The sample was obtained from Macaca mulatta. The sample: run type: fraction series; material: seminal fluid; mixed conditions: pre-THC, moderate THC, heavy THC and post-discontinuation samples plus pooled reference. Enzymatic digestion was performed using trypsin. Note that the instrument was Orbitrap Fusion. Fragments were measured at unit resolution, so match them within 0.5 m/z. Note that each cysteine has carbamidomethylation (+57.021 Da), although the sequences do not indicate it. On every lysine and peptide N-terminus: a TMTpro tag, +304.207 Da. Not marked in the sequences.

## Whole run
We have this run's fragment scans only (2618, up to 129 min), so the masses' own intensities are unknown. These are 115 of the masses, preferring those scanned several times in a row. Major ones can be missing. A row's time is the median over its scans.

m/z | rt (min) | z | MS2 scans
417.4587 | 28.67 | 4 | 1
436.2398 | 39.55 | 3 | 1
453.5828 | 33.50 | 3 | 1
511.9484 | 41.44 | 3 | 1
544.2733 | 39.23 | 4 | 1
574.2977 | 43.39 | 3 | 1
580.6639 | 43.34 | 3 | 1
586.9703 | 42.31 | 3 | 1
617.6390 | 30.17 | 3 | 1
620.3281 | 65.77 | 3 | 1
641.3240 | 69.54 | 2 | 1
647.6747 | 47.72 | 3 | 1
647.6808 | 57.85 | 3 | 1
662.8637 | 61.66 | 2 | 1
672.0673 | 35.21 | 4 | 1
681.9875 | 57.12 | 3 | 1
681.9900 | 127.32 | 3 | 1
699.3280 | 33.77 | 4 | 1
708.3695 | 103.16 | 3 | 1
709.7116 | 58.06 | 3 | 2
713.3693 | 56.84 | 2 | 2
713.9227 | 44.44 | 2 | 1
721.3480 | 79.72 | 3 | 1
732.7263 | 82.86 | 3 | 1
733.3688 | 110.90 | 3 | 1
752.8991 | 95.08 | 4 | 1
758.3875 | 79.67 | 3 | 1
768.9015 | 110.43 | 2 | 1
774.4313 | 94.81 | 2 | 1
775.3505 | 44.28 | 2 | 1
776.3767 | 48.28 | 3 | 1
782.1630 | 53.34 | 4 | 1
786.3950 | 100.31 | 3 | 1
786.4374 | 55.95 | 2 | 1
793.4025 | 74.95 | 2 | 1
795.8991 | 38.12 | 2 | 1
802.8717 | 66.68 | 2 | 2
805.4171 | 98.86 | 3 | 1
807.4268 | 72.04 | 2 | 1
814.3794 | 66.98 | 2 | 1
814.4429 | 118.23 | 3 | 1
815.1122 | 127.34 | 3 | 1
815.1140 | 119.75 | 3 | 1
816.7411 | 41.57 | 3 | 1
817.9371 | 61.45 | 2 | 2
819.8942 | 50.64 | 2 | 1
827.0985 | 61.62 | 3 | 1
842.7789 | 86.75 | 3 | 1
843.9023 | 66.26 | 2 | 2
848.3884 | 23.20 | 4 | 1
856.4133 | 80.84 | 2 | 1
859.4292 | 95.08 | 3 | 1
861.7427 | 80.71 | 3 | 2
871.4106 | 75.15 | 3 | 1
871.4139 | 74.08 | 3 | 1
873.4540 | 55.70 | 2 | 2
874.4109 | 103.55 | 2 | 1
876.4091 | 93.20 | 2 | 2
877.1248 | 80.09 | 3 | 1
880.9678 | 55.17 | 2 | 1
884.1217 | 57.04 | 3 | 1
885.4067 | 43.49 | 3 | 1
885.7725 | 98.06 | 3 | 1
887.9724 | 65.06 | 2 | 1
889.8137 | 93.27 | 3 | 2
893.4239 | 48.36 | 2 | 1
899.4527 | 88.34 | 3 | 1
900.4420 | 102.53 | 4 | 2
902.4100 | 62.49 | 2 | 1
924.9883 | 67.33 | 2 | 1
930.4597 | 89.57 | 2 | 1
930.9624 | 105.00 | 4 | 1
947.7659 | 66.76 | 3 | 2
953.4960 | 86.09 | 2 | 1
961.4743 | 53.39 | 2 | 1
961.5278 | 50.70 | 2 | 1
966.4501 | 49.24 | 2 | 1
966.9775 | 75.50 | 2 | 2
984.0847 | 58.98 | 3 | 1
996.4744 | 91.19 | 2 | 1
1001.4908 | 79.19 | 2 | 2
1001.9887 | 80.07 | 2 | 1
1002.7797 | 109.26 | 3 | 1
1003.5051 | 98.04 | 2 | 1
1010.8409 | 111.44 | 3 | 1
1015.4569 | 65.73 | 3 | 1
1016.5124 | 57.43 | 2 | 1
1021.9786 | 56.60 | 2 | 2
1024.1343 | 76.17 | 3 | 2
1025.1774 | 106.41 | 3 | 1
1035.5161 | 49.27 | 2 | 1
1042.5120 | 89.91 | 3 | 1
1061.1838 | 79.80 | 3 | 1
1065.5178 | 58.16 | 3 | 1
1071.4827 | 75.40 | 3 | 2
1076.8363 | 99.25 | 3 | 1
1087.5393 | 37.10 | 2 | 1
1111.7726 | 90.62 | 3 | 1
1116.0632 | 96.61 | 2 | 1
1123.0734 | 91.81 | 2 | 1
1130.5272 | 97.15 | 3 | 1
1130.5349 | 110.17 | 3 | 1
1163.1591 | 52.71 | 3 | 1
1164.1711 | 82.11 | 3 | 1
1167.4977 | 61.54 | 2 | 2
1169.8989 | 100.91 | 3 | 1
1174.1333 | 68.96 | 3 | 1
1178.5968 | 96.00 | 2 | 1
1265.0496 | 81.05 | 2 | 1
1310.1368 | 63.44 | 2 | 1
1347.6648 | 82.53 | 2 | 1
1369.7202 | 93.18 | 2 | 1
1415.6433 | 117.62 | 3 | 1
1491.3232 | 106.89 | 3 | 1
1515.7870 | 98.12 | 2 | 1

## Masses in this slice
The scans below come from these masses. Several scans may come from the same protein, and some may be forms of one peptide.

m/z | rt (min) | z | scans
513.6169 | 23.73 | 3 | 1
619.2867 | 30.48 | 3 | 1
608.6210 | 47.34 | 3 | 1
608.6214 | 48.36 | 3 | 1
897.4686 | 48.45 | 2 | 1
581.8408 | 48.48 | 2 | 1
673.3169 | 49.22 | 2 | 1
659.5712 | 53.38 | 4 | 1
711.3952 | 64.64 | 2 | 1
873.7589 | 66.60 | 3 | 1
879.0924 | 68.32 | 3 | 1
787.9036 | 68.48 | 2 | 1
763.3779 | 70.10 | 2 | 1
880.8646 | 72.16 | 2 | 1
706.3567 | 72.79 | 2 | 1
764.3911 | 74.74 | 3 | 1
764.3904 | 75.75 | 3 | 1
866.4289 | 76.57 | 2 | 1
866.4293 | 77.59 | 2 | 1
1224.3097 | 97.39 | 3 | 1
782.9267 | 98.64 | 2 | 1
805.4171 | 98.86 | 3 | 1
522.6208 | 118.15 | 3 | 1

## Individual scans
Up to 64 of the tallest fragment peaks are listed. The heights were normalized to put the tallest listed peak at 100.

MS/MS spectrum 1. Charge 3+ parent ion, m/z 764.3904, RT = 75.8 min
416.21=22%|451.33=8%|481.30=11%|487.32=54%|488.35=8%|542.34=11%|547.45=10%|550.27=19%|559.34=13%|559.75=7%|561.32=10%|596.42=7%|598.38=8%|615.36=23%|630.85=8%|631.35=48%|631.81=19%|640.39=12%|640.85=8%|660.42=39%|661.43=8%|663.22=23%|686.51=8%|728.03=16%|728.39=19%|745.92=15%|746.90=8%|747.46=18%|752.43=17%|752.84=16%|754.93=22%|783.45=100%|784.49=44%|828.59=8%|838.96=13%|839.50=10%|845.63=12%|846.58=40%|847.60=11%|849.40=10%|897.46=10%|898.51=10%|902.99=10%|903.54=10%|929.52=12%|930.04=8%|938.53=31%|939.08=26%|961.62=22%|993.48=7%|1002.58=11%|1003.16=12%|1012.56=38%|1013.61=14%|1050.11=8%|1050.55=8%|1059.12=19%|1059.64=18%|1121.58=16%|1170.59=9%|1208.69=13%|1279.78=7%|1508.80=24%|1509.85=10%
Call: EILSVDCSANN(+0.98)PAQAQLR
Probability: 60%
Other candidates: EILSVDCSAN(+0.98)NPAQAQLR (prob. 35%)
Matched peaks for the first candidate: 783.45 y7, 487.32 y4, 631.35 b9-H2O^2+, 784.49 y7 M+1, 846.58 b5, 660.42 b3, 1012.56 y9, 938.53 b15^2+, 1508.80 b11, 615.36 y5, 961.62 b6, 754.93 b11^2+, 416.21 y3, 1059.12 b17^2+, 747.46 b4, 1121.58 b7, 745.92 b11-H2O^2+, 1013.61 y9 M+1, 838.96 b13^2+, 1208.69 b8, 929.52 y17^2+ or b15-H2O^2+, 640.39 b9^2+, 542.34 y10^2+, 847.60 b5 M+1, 1002.58 b16^2+, 547.45 b2, 1509.85 b11 M+1, 902.99 b14^2+, 898.51 y8, 1170.59 y11, 598.38 y5-NH3, 686.51 y6, 1050.11 b17-H2O^2+, 661.43 b3 M+1, 488.35 y4 M+1, 828.59 b5-H2O, 1279.78 b9, 993.48 b16-H2O^2+

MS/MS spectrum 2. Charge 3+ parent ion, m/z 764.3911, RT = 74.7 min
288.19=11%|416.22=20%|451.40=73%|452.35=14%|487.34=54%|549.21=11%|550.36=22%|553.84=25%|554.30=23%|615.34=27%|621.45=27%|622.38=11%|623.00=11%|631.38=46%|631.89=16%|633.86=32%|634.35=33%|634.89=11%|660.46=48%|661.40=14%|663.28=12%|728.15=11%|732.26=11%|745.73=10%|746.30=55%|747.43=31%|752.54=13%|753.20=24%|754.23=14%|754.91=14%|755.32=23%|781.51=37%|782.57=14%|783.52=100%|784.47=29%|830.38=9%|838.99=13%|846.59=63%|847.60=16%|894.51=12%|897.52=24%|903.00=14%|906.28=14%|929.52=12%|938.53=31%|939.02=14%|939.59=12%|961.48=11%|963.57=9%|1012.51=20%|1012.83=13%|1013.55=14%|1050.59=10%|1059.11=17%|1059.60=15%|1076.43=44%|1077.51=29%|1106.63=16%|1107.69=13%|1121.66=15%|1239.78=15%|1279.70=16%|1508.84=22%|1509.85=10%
Call: EILSVDCSAN(+0.98)NPAQAQLR
Probability: 80%
Other candidates: EILSVDCSANN(+0.98)PAQAQLR (prob. 15%)
Matched peaks for the first candidate: 783.52 y7, 846.59 b5, 487.34 y4, 660.46 b3, 631.38 b9-H2O^2+, 938.53 b15^2+, 784.47 y7 M+1, 615.34 y5, 897.52 y8, 1508.84 b11, 1012.51 y9, 416.22 y3, 1059.11 b17^2+, 1279.70 b9, 847.60 b5 M+1, 1121.66 b7, 754.91 b11^2+, 903.00 b14^2+, 661.40 b3 M+1, 838.99 b13^2+, 929.52 y17^2+ or b15-H2O^2+, 288.19 y2, 961.48 b6, 1509.85 b11 M+1

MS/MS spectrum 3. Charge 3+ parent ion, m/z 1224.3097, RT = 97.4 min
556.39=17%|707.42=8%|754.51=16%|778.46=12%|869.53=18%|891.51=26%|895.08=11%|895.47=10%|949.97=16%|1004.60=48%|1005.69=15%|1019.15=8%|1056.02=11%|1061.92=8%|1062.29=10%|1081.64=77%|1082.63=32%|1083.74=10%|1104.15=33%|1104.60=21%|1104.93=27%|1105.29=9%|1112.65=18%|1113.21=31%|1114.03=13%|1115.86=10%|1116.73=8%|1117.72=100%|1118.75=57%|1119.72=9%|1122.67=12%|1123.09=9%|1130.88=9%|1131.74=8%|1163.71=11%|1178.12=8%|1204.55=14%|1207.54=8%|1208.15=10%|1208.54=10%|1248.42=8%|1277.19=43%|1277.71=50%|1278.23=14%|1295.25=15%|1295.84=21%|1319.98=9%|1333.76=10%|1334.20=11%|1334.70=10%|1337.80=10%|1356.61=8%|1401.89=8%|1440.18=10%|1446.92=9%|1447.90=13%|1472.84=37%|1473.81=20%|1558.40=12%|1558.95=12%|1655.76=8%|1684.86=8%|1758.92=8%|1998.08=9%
Call: SGEEALIIPPDAVAVDCKDPDDVVPVGQR via the M+1 peak
Probability: 65%
Matched peaks: 1117.72 b8, 1081.64 y10, 1118.75 b8 M+1, 1004.60 b7, 1277.19 y21^2+, 1082.63 y10 M+1, 891.51 b6, 869.53 y8, 556.39 y5, 754.51 y7, 1295.25 b19^2+, 1005.69 b7 M+1, 778.46 b5, 1122.67 y18^2+, 895.08 y13^2+, 1334.70 b20-H2O^2+, 1333.76 y22^2+, 1446.92 y24^2+, 1684.86 b27^2+, 707.42 b4, 1655.76 b26^2+

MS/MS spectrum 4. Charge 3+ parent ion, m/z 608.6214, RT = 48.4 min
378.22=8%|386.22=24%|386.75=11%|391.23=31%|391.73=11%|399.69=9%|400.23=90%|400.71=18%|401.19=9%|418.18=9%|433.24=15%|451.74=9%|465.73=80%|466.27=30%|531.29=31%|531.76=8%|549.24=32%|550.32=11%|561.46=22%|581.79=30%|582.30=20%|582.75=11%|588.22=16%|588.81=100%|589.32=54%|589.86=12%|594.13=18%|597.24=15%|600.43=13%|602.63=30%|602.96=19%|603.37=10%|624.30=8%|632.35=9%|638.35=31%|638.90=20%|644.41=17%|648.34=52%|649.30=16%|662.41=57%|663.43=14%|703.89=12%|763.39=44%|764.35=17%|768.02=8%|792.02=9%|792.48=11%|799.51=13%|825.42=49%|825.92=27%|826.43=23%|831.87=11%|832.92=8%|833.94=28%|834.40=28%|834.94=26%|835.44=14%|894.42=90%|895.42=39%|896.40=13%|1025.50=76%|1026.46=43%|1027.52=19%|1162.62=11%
Call: QQTHMMDVMQDR
Probability: 99%
Matched peaks: 588.81 b7^2+, 894.42 y7, 400.23 b4^2+ or y3-H2O, 465.73 b5^2+, 1025.50 y8, 662.41 b3, 648.34 y5, 825.42 b11^2+, 763.39 y6, 1026.46 y8 M+1, 895.42 y7 M+1, 549.24 y4, 531.29 b6^2+, 638.35 b8^2+, 602.63 precursor-H2O^3+, 581.79 y9^2+, 561.46 b2, 644.41 b3-H2O, 764.35 y6 M+1, 649.30 y5 M+1, 433.24 b1, 663.43 b3 M+1, 799.51 b4, 703.89 b9^2+, 1162.62 y9, 550.32 y4 M+1, 418.18 y3, 632.35 y10^2+, 768.02 b10^2+

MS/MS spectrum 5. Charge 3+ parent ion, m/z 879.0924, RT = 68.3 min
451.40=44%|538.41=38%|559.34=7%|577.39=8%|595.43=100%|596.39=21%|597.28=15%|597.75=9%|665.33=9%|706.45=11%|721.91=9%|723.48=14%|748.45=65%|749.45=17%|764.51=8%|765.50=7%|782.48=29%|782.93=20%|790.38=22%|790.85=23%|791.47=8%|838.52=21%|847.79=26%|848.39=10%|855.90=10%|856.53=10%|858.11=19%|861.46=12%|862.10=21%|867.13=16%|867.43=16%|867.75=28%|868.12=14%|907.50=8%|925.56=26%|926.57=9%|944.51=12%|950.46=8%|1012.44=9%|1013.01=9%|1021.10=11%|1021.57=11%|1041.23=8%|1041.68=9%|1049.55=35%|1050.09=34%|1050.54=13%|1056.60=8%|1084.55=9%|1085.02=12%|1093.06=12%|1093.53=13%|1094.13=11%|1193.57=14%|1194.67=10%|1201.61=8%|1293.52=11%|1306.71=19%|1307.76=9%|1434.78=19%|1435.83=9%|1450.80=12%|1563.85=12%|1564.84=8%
Call: DQTVSDNELQEM(+15.99)SDQGSK
Probability: 99%
Matched peaks: 595.43 y3, 748.45 b4, 451.40 y1, 538.41 y2, 1049.55 b16^2+, 782.48 b11^2+, 925.56 y6, 838.52 y5, 596.39 y3 M+1, 1306.71 b9, 1434.78 b10, 749.45 b4 M+1, 1193.57 b8, 723.48 y4, 1563.85 b11, 1093.06 b17^2+, 944.51 y14^2+, 1021.10 b15^2+, 706.45 y4-NH3, 855.90 b12^2+, 1194.67 b8 M+1, 926.57 y6 M+1, 721.91 y10^2+, 1435.83 b10 M+1, 665.33 y9^2+, 1307.76 b9 M+1, 907.50 y6-H2O, 950.46 b6, 577.39 y3-H2O, 1201.61 y8, 1564.84 b11 M+1

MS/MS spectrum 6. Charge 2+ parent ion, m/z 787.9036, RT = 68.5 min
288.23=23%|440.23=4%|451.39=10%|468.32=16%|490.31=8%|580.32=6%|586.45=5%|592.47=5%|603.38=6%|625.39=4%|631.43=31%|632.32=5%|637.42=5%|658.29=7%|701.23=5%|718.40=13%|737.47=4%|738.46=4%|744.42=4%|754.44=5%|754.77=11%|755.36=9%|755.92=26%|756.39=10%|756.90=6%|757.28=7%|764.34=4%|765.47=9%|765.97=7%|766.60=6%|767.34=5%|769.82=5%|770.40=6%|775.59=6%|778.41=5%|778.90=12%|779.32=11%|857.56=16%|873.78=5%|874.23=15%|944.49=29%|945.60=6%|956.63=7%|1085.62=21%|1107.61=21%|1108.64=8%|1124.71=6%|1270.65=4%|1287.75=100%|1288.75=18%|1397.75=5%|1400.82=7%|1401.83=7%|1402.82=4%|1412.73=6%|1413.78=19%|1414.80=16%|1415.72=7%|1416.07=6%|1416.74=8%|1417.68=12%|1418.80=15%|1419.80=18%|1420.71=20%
Call: YYPEVESDLR
Probability: 99%
Matched peaks: 1287.75 b8, 631.43 b2, 944.49 y8, 288.23 y2, 1085.62 b6, 1107.61 y9, 1288.75 b8 M+1, 857.56 b4, 468.32 b1, 718.40 y6, 778.90 precursor-H2O^2+, 490.31 y4, 1108.64 y9 M+1, 1400.82 b9, 1401.83 b9 M+1, 956.63 b5, 603.38 a2, 945.60 y8 M+1, 632.32 b2 M+1, 1270.65 b8-NH3

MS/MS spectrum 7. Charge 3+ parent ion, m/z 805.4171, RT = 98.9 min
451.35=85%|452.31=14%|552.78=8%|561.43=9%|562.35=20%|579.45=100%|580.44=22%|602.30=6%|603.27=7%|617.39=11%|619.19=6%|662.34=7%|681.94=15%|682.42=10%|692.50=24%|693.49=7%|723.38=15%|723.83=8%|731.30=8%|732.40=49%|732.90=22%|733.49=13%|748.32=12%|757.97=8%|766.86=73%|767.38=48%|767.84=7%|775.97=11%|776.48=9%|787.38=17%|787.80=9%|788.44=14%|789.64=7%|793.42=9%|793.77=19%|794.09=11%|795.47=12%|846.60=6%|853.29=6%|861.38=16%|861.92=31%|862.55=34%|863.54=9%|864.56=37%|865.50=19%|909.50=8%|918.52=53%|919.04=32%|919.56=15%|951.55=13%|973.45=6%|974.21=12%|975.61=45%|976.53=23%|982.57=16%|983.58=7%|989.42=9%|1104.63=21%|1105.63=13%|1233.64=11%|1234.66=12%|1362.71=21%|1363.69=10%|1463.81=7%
Call: DIEEAIEEETSGDLQK
Probability: 99%
Matched peaks: 579.45 y2, 451.35 y1, 766.86 b11-H2O^2+, 918.52 b14^2+, 732.40 b10^2+, 975.61 b6, 864.56 y5, 861.92 b13^2+, 692.50 y3, 976.53 b6 M+1, 580.44 y2 M+1, 1362.71 b9, 1104.63 b7, 562.35 y2-NH3, 865.50 y5 M+1, 982.57 b15^2+, 681.94 b9^2+, 723.38 b10-H2O^2+, 452.31 y1 M+1, 951.55 y6, 1105.63 b7 M+1, 795.47 b12-H2O^2+, 775.97 b11^2+, 1233.64 b8, 617.39 b8^2+, 1363.69 b9 M+1, 561.43 y2-H2O, 909.50 b14-H2O^2+, 1463.81 b10, 662.34 b3, 693.49 y3 M+1, 846.60 y5-H2O, 973.45 b15-H2O^2+

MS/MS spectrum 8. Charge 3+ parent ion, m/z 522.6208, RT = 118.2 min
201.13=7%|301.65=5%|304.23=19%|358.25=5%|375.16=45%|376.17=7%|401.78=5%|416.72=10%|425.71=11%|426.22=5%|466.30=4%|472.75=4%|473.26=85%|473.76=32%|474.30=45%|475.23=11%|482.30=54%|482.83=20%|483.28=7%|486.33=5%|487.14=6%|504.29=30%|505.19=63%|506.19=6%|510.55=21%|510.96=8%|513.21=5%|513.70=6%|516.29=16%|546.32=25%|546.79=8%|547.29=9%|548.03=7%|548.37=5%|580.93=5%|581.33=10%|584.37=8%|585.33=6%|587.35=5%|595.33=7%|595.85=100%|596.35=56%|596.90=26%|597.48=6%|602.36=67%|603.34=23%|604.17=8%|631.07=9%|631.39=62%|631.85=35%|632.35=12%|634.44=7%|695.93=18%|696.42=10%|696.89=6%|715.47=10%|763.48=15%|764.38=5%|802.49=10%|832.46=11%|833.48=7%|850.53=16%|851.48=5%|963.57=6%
Call: ELSESLQVAER via the M+1 peak
Probability: 99%
Matched peaks: 595.85 b8^2+, 473.26 b6-H2O^2+, 602.36 y5, 631.39 b9^2+, 482.30 b6^2+, 375.16 y3, 474.30 y4, 546.32 b7^2+, 603.34 y5 M+1, 304.23 y2, 695.93 b10^2+, 516.29 precursor-H2O^3+, 850.53 b5, 763.48 b4, 425.71 b5^2+, 832.46 b5-H2O, 475.23 y4 M+1, 416.72 b5-H2O^2+, 802.49 y7, 715.47 y6, 584.37 y5-H2O, 634.44 b3, 376.17 y3 M+1, 833.48 b5-H2O M+1, 963.57 b6, 764.38 b4 M+1, 851.48 b5 M+1, 401.78 y7^2+, 301.65 y5^2+, 466.30 y8^2+

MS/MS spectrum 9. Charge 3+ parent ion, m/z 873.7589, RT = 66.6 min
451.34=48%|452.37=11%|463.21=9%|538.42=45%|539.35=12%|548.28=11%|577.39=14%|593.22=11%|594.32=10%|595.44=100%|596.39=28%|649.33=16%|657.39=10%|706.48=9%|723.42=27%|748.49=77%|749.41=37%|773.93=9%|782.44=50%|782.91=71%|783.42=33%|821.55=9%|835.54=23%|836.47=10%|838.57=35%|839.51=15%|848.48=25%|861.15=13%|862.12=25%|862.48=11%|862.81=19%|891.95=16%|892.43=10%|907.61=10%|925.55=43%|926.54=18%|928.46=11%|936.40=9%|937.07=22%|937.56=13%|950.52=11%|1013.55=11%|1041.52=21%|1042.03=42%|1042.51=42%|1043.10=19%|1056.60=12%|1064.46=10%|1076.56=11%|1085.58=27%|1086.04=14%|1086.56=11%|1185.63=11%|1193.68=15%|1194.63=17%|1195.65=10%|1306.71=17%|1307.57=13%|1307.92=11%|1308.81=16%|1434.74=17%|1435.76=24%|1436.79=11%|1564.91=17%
Against scan 5, this peptide measures about 16.00 Da lighter. The peaks in common include that scan's b10, b11^2+, y1, y2, y3, y4, y5 and y6. Moved by the same mass, divided by the ion's charge: that scan's b16^2+ to 1041.52, y8 to 1185.63, y9^2+ to 657.39, y14^2+ to 936.40.
Call: DQTVSDNELQEMSDQGSK
Probability: 99%
Matched peaks: 595.44 y3, 748.49 b4, 782.44 b11^2+, 451.34 y1, 538.42 y2, 925.55 y6, 749.41 b4 M+1, 838.57 y5, 596.39 y3 M+1, 723.42 y4, 835.54 b5 or y12^2+, 1041.52 b16^2+, 926.54 y6 M+1, 1306.71 b9, 1434.74 b10, 649.33 b3, 839.51 y5 M+1, 1193.68 b8, 577.39 y3-H2O, 1307.57 b9 M+1, 1056.60 y7, 539.35 y2 M+1, 452.37 y1 M+1, 548.28 b2, 950.52 b6, 1185.63 y8, 1064.46 b7, 657.39 y9^2+, 706.48 y4-NH3, 936.40 y14^2+

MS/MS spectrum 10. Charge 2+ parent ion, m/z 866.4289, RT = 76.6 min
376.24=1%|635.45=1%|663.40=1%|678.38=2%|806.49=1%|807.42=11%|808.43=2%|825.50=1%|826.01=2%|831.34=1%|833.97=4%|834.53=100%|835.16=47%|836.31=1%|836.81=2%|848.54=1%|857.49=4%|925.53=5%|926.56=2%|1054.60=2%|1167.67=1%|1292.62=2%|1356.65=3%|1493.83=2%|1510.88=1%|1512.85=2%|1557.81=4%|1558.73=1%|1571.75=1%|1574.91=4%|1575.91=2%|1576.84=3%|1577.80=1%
Call: ASSIM(+15.99)DELFQDR
Probability: 90%
Matched peaks: 807.42 y6, 925.53 b6, 1557.81 b11, 857.49 precursor-H2O^2+, 1356.65 y11, 1054.60 b7, 678.38 y5, 926.56 b6 M+1, 808.43 y6 M+1, 1167.67 b8, 663.40 b4, 1558.73 b11 M+1

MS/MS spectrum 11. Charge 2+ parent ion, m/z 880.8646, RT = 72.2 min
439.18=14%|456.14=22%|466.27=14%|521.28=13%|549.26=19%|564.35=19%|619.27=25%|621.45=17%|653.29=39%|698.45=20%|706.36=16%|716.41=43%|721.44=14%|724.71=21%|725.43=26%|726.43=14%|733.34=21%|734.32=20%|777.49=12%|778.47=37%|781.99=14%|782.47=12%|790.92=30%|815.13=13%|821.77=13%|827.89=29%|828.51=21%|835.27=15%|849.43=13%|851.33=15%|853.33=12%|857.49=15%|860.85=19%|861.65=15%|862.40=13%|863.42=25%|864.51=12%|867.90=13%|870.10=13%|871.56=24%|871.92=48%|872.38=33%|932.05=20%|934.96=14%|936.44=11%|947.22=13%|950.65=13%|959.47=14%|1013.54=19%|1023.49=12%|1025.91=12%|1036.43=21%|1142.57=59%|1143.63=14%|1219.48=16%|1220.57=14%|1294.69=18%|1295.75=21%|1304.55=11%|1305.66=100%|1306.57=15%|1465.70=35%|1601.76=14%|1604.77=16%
Call: SEGFCQEYCNY
Probability: 99%
Matched peaks: 1305.66 b8, 1142.57 b7, 871.92 precursor-H2O^2+, 1465.70 b9, 725.43 b4, 619.27 y4, 456.14 y3, 1036.43 y7, 1013.54 b6, 1306.57 b8 M+1, 857.49 a5, 439.18 y3-NH3, 1143.63 b7 M+1, 726.43 b4 M+1, 521.28 b2

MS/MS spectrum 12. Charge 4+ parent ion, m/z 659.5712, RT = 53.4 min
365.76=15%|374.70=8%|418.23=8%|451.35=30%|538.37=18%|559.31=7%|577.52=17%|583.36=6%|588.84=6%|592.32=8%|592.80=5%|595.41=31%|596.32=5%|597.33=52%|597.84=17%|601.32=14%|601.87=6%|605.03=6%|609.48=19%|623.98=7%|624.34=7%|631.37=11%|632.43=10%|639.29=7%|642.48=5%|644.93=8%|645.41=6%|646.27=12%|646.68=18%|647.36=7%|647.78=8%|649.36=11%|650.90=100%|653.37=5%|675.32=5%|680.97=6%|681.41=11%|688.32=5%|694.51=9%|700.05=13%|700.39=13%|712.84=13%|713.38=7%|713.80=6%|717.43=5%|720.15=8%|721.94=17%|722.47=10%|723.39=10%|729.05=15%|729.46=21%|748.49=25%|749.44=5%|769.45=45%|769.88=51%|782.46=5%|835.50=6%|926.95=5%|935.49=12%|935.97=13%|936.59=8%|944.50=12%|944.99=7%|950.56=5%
The same neutral mass as scan 5, in a different charge state, but 15 min earlier. Shared peaks include that scan's b4, b6, b11^2+, y1, y2, y3, y10^2+ and y14^2+.
Call: DQTVSDNELQEM(+15.99)SDQGSK
Probability: 99%
Matched peaks: 597.33 b8^2+, 595.41 y3, 451.35 y1, 748.49 b4, 538.37 y2, 721.94 y10^2+, 601.32 y8^2+, 944.50 y14^2+, 935.49 y14-H2O^2+, 649.36 b3, 631.37 b3-H2O, 835.50 b5, 596.32 y3 M+1, 749.44 b4 M+1, 782.46 b11^2+, 950.56 b6

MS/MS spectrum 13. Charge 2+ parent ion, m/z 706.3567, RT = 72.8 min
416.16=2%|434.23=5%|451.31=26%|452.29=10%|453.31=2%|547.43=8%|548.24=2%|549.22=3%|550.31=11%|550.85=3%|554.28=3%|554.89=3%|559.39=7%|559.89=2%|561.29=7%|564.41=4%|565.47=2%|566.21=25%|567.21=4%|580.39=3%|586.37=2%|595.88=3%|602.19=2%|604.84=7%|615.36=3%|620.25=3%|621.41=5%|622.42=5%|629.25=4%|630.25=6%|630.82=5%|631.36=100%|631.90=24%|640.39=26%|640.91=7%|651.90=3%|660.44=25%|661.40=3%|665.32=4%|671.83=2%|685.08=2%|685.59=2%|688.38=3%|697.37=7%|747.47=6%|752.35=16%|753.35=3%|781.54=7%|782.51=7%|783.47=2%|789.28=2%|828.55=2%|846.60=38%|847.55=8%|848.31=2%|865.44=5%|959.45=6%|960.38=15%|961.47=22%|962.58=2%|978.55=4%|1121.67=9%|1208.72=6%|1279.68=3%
Call: EILSVDCSAN
Probability: 99%
Matched peaks: 846.60 b5, 451.31 y4, 660.44 b3, 566.21 y5, 961.47 y9-NH3 or b6, 752.35 y7, 452.29 y4 M+1, 1121.67 b7, 547.43 b2, 847.55 b5 M+1, 697.37 precursor-H2O^2+, 747.47 b4, 1208.72 b8, 865.44 y8, 567.21 y5 M+1, 978.55 y9, 665.32 y6, 661.40 b3 M+1, 753.35 y7 M+1, 1279.68 b9, 549.22 y5-NH3, 828.55 b5-H2O

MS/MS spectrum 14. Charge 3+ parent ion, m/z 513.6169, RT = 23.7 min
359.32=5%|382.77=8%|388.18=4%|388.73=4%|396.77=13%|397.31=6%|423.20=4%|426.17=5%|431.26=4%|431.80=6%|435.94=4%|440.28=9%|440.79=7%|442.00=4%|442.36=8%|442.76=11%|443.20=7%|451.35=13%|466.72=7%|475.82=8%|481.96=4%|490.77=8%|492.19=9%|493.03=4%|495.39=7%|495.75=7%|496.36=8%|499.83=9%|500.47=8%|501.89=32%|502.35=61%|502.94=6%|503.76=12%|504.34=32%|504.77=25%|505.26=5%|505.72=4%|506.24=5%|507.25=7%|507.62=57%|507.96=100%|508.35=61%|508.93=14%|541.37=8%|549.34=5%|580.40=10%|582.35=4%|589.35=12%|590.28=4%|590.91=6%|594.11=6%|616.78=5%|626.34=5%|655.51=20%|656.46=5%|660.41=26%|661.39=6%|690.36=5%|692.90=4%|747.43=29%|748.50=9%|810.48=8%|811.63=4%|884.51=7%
Call: HVNHSATEALR
Probability: 99%
Matched peaks: 507.96 precursor-H2O^3+, 747.43 y7, 660.41 y6, 655.51 b3, 396.77 b4^2+, 589.35 y5, 442.76 y8^2+, 499.83 y9^2+, 748.50 y7 M+1, 440.28 b5^2+, 490.77 y9-H2O^2+, 541.37 b2, 475.82 b6^2+, 442.36 b1, 884.51 y8, 661.39 y6 M+1, 590.91 b8^2+, 359.32 y3, 626.34 b9^2+, 656.46 b3 M+1, 549.34 y10^2+, 590.28 y5 M+1

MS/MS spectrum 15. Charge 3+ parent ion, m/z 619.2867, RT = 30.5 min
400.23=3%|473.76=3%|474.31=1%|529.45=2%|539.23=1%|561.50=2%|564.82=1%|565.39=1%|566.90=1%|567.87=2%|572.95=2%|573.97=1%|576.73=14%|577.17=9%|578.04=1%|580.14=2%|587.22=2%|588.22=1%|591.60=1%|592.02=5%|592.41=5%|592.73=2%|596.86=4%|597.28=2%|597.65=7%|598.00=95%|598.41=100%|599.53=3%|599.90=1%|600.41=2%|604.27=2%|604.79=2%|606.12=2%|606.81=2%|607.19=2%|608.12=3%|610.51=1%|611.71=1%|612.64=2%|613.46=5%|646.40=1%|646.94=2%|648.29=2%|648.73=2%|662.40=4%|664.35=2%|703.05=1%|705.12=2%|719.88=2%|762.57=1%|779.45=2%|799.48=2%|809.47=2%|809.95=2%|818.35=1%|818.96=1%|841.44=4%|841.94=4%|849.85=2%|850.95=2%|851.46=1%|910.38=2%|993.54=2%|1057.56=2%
Compared with scan 4, the neutral mass is about 32.00 Da heavier. Shared peaks include that scan's b3. Moved by the same mass, divided by the ion's charge: scan 4's b11^2+ to 841.44, y8 to 1057.56, y9^2+ to 598.00.
Call: QQTHM(+15.99)MDVM(+15.99)QDR
Probability: 85%
Matched peaks: 598.00 y9^2+, 613.46 precursor-H2O^3+, 596.86 b7^2+, 841.44 b11^2+, 662.40 b3, 473.76 b5^2+, 1057.56 y8, 664.35 y5

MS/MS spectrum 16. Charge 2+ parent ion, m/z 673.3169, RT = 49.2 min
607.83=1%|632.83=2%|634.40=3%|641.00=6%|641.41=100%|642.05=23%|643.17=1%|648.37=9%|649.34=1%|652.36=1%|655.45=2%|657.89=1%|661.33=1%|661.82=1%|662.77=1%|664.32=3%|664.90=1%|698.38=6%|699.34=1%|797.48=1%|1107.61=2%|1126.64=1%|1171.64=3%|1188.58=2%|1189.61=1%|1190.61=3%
Call: M(+15.99)MDVMQDR
Probability: 30%
Other candidates: MM(+15.99)DVMQDR (prob. 15%)
Matched peaks for the first candidate: 648.37 y5, 698.38 b3, 1171.64 b7, 664.32 precursor-H2O^2+, 649.34 y5 M+1, 699.34 b3 M+1

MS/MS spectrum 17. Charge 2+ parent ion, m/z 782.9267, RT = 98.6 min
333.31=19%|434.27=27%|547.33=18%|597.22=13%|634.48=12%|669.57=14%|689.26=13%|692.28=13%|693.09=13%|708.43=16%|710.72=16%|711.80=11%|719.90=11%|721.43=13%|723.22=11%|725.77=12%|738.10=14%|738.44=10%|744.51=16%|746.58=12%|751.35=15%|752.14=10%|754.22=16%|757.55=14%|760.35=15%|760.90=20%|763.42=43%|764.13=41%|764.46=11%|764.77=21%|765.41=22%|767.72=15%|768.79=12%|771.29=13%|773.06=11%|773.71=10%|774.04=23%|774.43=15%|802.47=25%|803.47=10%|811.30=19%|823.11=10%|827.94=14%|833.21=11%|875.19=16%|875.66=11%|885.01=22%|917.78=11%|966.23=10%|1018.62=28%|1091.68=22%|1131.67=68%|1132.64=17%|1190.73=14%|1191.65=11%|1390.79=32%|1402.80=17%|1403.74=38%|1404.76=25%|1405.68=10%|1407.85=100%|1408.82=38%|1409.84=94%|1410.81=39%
Call: ELSESLQVAER
Probability: 99%
Matched peaks: 1131.67 y10, 763.42 b4, 1390.79 b10, 1018.62 y9, 434.27 b1, 802.47 y7, 774.04 precursor-H2O^2+, 1091.68 b7, 547.33 b2, 1132.64 y10 M+1, 1190.73 b8, 634.48 b3, 1191.65 b8 M+1, 803.47 y7 M+1

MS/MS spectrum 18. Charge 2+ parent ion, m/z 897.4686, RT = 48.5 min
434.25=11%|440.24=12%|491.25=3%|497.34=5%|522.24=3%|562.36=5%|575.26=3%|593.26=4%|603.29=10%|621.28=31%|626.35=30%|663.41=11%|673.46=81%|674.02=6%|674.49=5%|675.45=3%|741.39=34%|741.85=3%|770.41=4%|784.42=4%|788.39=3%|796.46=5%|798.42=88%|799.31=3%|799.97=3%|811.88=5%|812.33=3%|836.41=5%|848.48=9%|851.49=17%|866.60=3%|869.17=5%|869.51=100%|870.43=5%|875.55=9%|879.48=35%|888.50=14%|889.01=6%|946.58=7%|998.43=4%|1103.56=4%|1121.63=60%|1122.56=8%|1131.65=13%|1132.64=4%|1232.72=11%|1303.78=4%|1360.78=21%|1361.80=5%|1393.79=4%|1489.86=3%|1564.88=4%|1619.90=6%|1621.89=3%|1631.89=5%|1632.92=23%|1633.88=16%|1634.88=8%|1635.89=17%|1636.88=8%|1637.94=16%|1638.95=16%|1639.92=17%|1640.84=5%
Call: EGATGQGTN(+0.98)GSQLLR
Probability: 98%
Matched peaks: 673.46 y6, 1121.63 b9, 1360.78 y14, 1131.65 y11, 434.25 b1, 1232.72 y12, 663.41 b4, 848.48 b6, 1122.56 b9 M+1, 946.58 y9, 1619.90 b14, 562.36 b3, 1361.80 y14 M+1, 1303.78 y13, 1393.79 b12, 1103.56 b9-H2O, 1132.64 y11 M+1, 770.41 y7-H2O, 788.39 y7, 491.25 b2, 1489.86 b13-NH3

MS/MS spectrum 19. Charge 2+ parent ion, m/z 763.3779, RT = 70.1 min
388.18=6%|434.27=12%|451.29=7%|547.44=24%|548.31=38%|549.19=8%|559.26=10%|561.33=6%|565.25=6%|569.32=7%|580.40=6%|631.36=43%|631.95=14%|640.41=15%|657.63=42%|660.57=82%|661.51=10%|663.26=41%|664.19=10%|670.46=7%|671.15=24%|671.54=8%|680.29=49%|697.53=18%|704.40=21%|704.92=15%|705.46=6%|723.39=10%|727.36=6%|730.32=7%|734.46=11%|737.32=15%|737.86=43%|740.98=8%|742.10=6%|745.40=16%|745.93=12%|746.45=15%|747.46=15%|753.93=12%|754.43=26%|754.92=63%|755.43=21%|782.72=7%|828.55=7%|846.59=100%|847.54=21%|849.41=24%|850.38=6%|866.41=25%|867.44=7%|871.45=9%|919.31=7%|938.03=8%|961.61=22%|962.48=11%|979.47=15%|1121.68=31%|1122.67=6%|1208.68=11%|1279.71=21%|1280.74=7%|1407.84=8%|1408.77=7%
Compared with scan 13, this peptide measures about 114.04 Da heavier. Shared peaks include that scan's b2, b3, b5, b7, b8 and b9. Moved by the same mass: scan 13's y4 to 565.25 (y5 here), y5 to 680.29 (y6 here), y7 to 866.41 (y8 here), y8 to 979.47 (y9 here).
Call: EILSVDCSANN
Probability: 99%
Matched peaks: 846.59 b5, 660.57 b3, 680.29 y6, 663.26 y6-NH3, 1121.68 b7, 754.43 precursor-H2O^2+, 866.41 y8, 547.44 b2, 849.41 y8-NH3, 961.61 b6, 1279.71 b9, 847.54 b5 M+1, 979.47 y9, 434.27 b1, 1208.68 b8, 664.19 y6-NH3 M+1, 661.51 b3 M+1, 1280.74 b9 M+1, 828.55 b5-H2O, 867.44 y8 M+1, 565.25 y5, 1122.67 b7 M+1, 388.18 y4-NH3, 850.38 y8-NH3 M+1

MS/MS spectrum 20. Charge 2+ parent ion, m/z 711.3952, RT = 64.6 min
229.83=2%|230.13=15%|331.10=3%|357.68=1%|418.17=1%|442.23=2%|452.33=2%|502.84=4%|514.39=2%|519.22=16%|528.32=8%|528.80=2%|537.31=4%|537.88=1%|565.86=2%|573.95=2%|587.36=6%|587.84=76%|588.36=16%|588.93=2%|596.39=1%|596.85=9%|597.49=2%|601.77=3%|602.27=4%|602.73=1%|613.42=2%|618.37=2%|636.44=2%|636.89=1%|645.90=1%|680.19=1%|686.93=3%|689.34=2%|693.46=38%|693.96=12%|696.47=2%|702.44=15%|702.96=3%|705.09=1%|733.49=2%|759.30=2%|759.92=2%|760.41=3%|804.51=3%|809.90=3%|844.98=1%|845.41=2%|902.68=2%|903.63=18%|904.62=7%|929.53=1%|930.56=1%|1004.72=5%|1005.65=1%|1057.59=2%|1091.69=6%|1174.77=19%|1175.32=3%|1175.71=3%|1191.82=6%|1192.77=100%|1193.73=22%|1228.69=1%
Call: no confident match

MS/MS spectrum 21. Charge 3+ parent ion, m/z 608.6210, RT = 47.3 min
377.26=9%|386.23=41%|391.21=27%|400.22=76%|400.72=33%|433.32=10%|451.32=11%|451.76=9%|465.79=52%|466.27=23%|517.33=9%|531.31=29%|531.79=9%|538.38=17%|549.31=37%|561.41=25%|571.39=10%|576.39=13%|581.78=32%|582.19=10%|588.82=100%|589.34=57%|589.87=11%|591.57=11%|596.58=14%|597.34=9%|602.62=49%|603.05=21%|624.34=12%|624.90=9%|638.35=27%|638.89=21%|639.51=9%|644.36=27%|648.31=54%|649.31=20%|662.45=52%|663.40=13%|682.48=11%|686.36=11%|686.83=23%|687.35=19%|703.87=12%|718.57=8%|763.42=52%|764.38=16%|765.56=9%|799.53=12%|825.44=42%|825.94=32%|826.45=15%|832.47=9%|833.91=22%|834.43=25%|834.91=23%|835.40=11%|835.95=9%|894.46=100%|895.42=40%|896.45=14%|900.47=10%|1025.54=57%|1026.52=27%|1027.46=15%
The same precursor as scan 4. The peaks in common include scan 4's b9^2+, b11^2+, y4, y5, y6, y7, y8 and y9^2+.
Call: QQTHMMDVMQDR
Probability: 99%
Matched peaks: 894.46 y7, 588.82 b7^2+, 400.22 b4^2+ or y3-H2O, 1025.54 y8, 648.31 y5, 763.42 y6, 662.45 b3, 465.79 b5^2+, 602.62 precursor-H2O^3+, 825.44 b11^2+, 895.42 y7 M+1, 549.31 y4, 581.78 y9^2+, 531.31 b6^2+ or y4-H2O, 1026.52 y8 M+1, 638.35 b8^2+, 561.41 b2, 649.31 y5 M+1, 764.38 y6 M+1, 663.40 b3 M+1, 703.87 b9^2+, 799.53 b4, 433.32 b1

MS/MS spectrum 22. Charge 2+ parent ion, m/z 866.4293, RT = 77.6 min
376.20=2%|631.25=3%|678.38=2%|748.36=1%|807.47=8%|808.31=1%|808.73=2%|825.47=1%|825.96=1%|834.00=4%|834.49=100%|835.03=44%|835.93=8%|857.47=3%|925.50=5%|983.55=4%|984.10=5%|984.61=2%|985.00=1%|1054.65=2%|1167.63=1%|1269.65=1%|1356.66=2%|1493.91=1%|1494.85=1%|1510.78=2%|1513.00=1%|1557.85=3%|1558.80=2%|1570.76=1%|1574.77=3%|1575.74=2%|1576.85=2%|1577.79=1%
The same precursor as scan 10. Shared peaks include scan 10's b6, b8, b11, y5 and y6.
Call: ASSIM(+15.99)DELFQDR
Probability: 90%
Matched peaks: 807.47 y6, 925.50 b6, 857.47 precursor-H2O^2+, 1557.85 b11, 678.38 y5, 1558.80 b11 M+1, 1167.63 b8, 808.31 y6 M+1

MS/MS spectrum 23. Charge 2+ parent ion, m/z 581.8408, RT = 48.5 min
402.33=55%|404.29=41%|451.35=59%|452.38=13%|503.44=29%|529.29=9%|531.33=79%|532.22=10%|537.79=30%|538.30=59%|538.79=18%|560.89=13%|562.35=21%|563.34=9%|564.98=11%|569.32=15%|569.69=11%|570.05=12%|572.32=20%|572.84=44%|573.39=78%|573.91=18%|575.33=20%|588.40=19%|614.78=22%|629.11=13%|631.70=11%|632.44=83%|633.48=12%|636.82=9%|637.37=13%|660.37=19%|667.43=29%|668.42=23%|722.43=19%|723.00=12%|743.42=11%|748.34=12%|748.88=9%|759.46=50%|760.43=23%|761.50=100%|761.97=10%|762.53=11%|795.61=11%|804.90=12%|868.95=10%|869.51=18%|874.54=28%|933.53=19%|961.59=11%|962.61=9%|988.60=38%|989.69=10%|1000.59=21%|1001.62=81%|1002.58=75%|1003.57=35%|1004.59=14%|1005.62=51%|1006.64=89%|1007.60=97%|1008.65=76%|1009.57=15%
Call: VVEELNR
Probability: 99%
Matched peaks: 761.50 b4, 632.44 b3, 531.33 y4, 402.33 y3, 759.46 y6, 572.84 precursor-H2O^2+, 404.29 b1, 988.60 b6, 503.44 b2, 874.54 b5, 760.43 y6 M+1, 660.37 y5, 633.48 b3 M+1, 743.42 b4-H2O, 989.69 b6 M+1, 532.22 y4 M+1

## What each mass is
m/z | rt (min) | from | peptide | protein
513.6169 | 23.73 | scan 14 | HVNHSATEALR | SPAG11B
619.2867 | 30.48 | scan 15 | QQTHM(+15.99)MDVM(+15.99)QDR | CLU
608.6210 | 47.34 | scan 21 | QQTHMMDVMQDR | CLU
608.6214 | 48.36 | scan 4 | QQTHMMDVMQDR | CLU
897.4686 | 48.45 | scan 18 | EGATGQGTN(+0.98)GSQLLR | SPAG11B
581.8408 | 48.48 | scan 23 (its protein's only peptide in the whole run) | VVEELNR | DPEP3 (rests on one peptide)
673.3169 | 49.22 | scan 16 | M(+15.99)MDVMQDR (only a guess) | CLU, if the peptide is right
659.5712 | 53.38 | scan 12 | DQTVSDNELQEM(+15.99)SDQGSK | CLU
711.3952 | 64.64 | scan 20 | no label | -
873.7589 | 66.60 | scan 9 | DQTVSDNELQEMSDQGSK | CLU
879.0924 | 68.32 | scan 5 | DQTVSDNELQEM(+15.99)SDQGSK | CLU
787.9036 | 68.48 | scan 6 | YYPEVESDLR | SPAG11B
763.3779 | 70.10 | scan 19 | EILSVDCSANN | CLU
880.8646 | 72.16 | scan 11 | SEGFCQEYCNY | SPAG11B
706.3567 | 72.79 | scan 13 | EILSVDCSAN | CLU
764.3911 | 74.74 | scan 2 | EILSVDCSAN(+0.98)NPAQAQLR (site uncertain) | CLU
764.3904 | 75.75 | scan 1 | EILSVDCSANN(+0.98)PAQAQLR (site uncertain) | CLU
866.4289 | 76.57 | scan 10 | ASSIM(+15.99)DELFQDR | CLU
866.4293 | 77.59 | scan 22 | ASSIM(+15.99)DELFQDR | CLU
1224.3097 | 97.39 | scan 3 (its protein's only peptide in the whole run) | SGEEALIIPPDAVAVDCKDPDDVVPVGQR via the M+1 peak (uncertain) | ITM2B, if the peptide is right (rests on one peptide)
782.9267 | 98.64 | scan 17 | ELSESLQVAER | CLU
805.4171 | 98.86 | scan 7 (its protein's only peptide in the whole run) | DIEEAIEEETSGDLQK | ANXA13 (rests on one peptide)
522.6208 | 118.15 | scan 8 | ELSESLQVAER via the M+1 peak | CLU

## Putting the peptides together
- Scans 1, 2, 4, 5, 8, 9, 10, 12, 13, 15, 17, 19, 21 and 22: 7 peptides of Clusterin (CLU, A0A5F7ZJ02). These scans cover residues 63-80, 208-219, 223-234, 347-364 and 366-376 of its 489 residues. Scan 16 may belong here too.
- Scans 6, 11, 14 and 18: 4 peptides of Sperm associated antigen 11B (SPAG11B, A0A5F7ZHF7). These scans cover residues 71-81, 85-99, 113-122 and 129-139 of its 210 residues.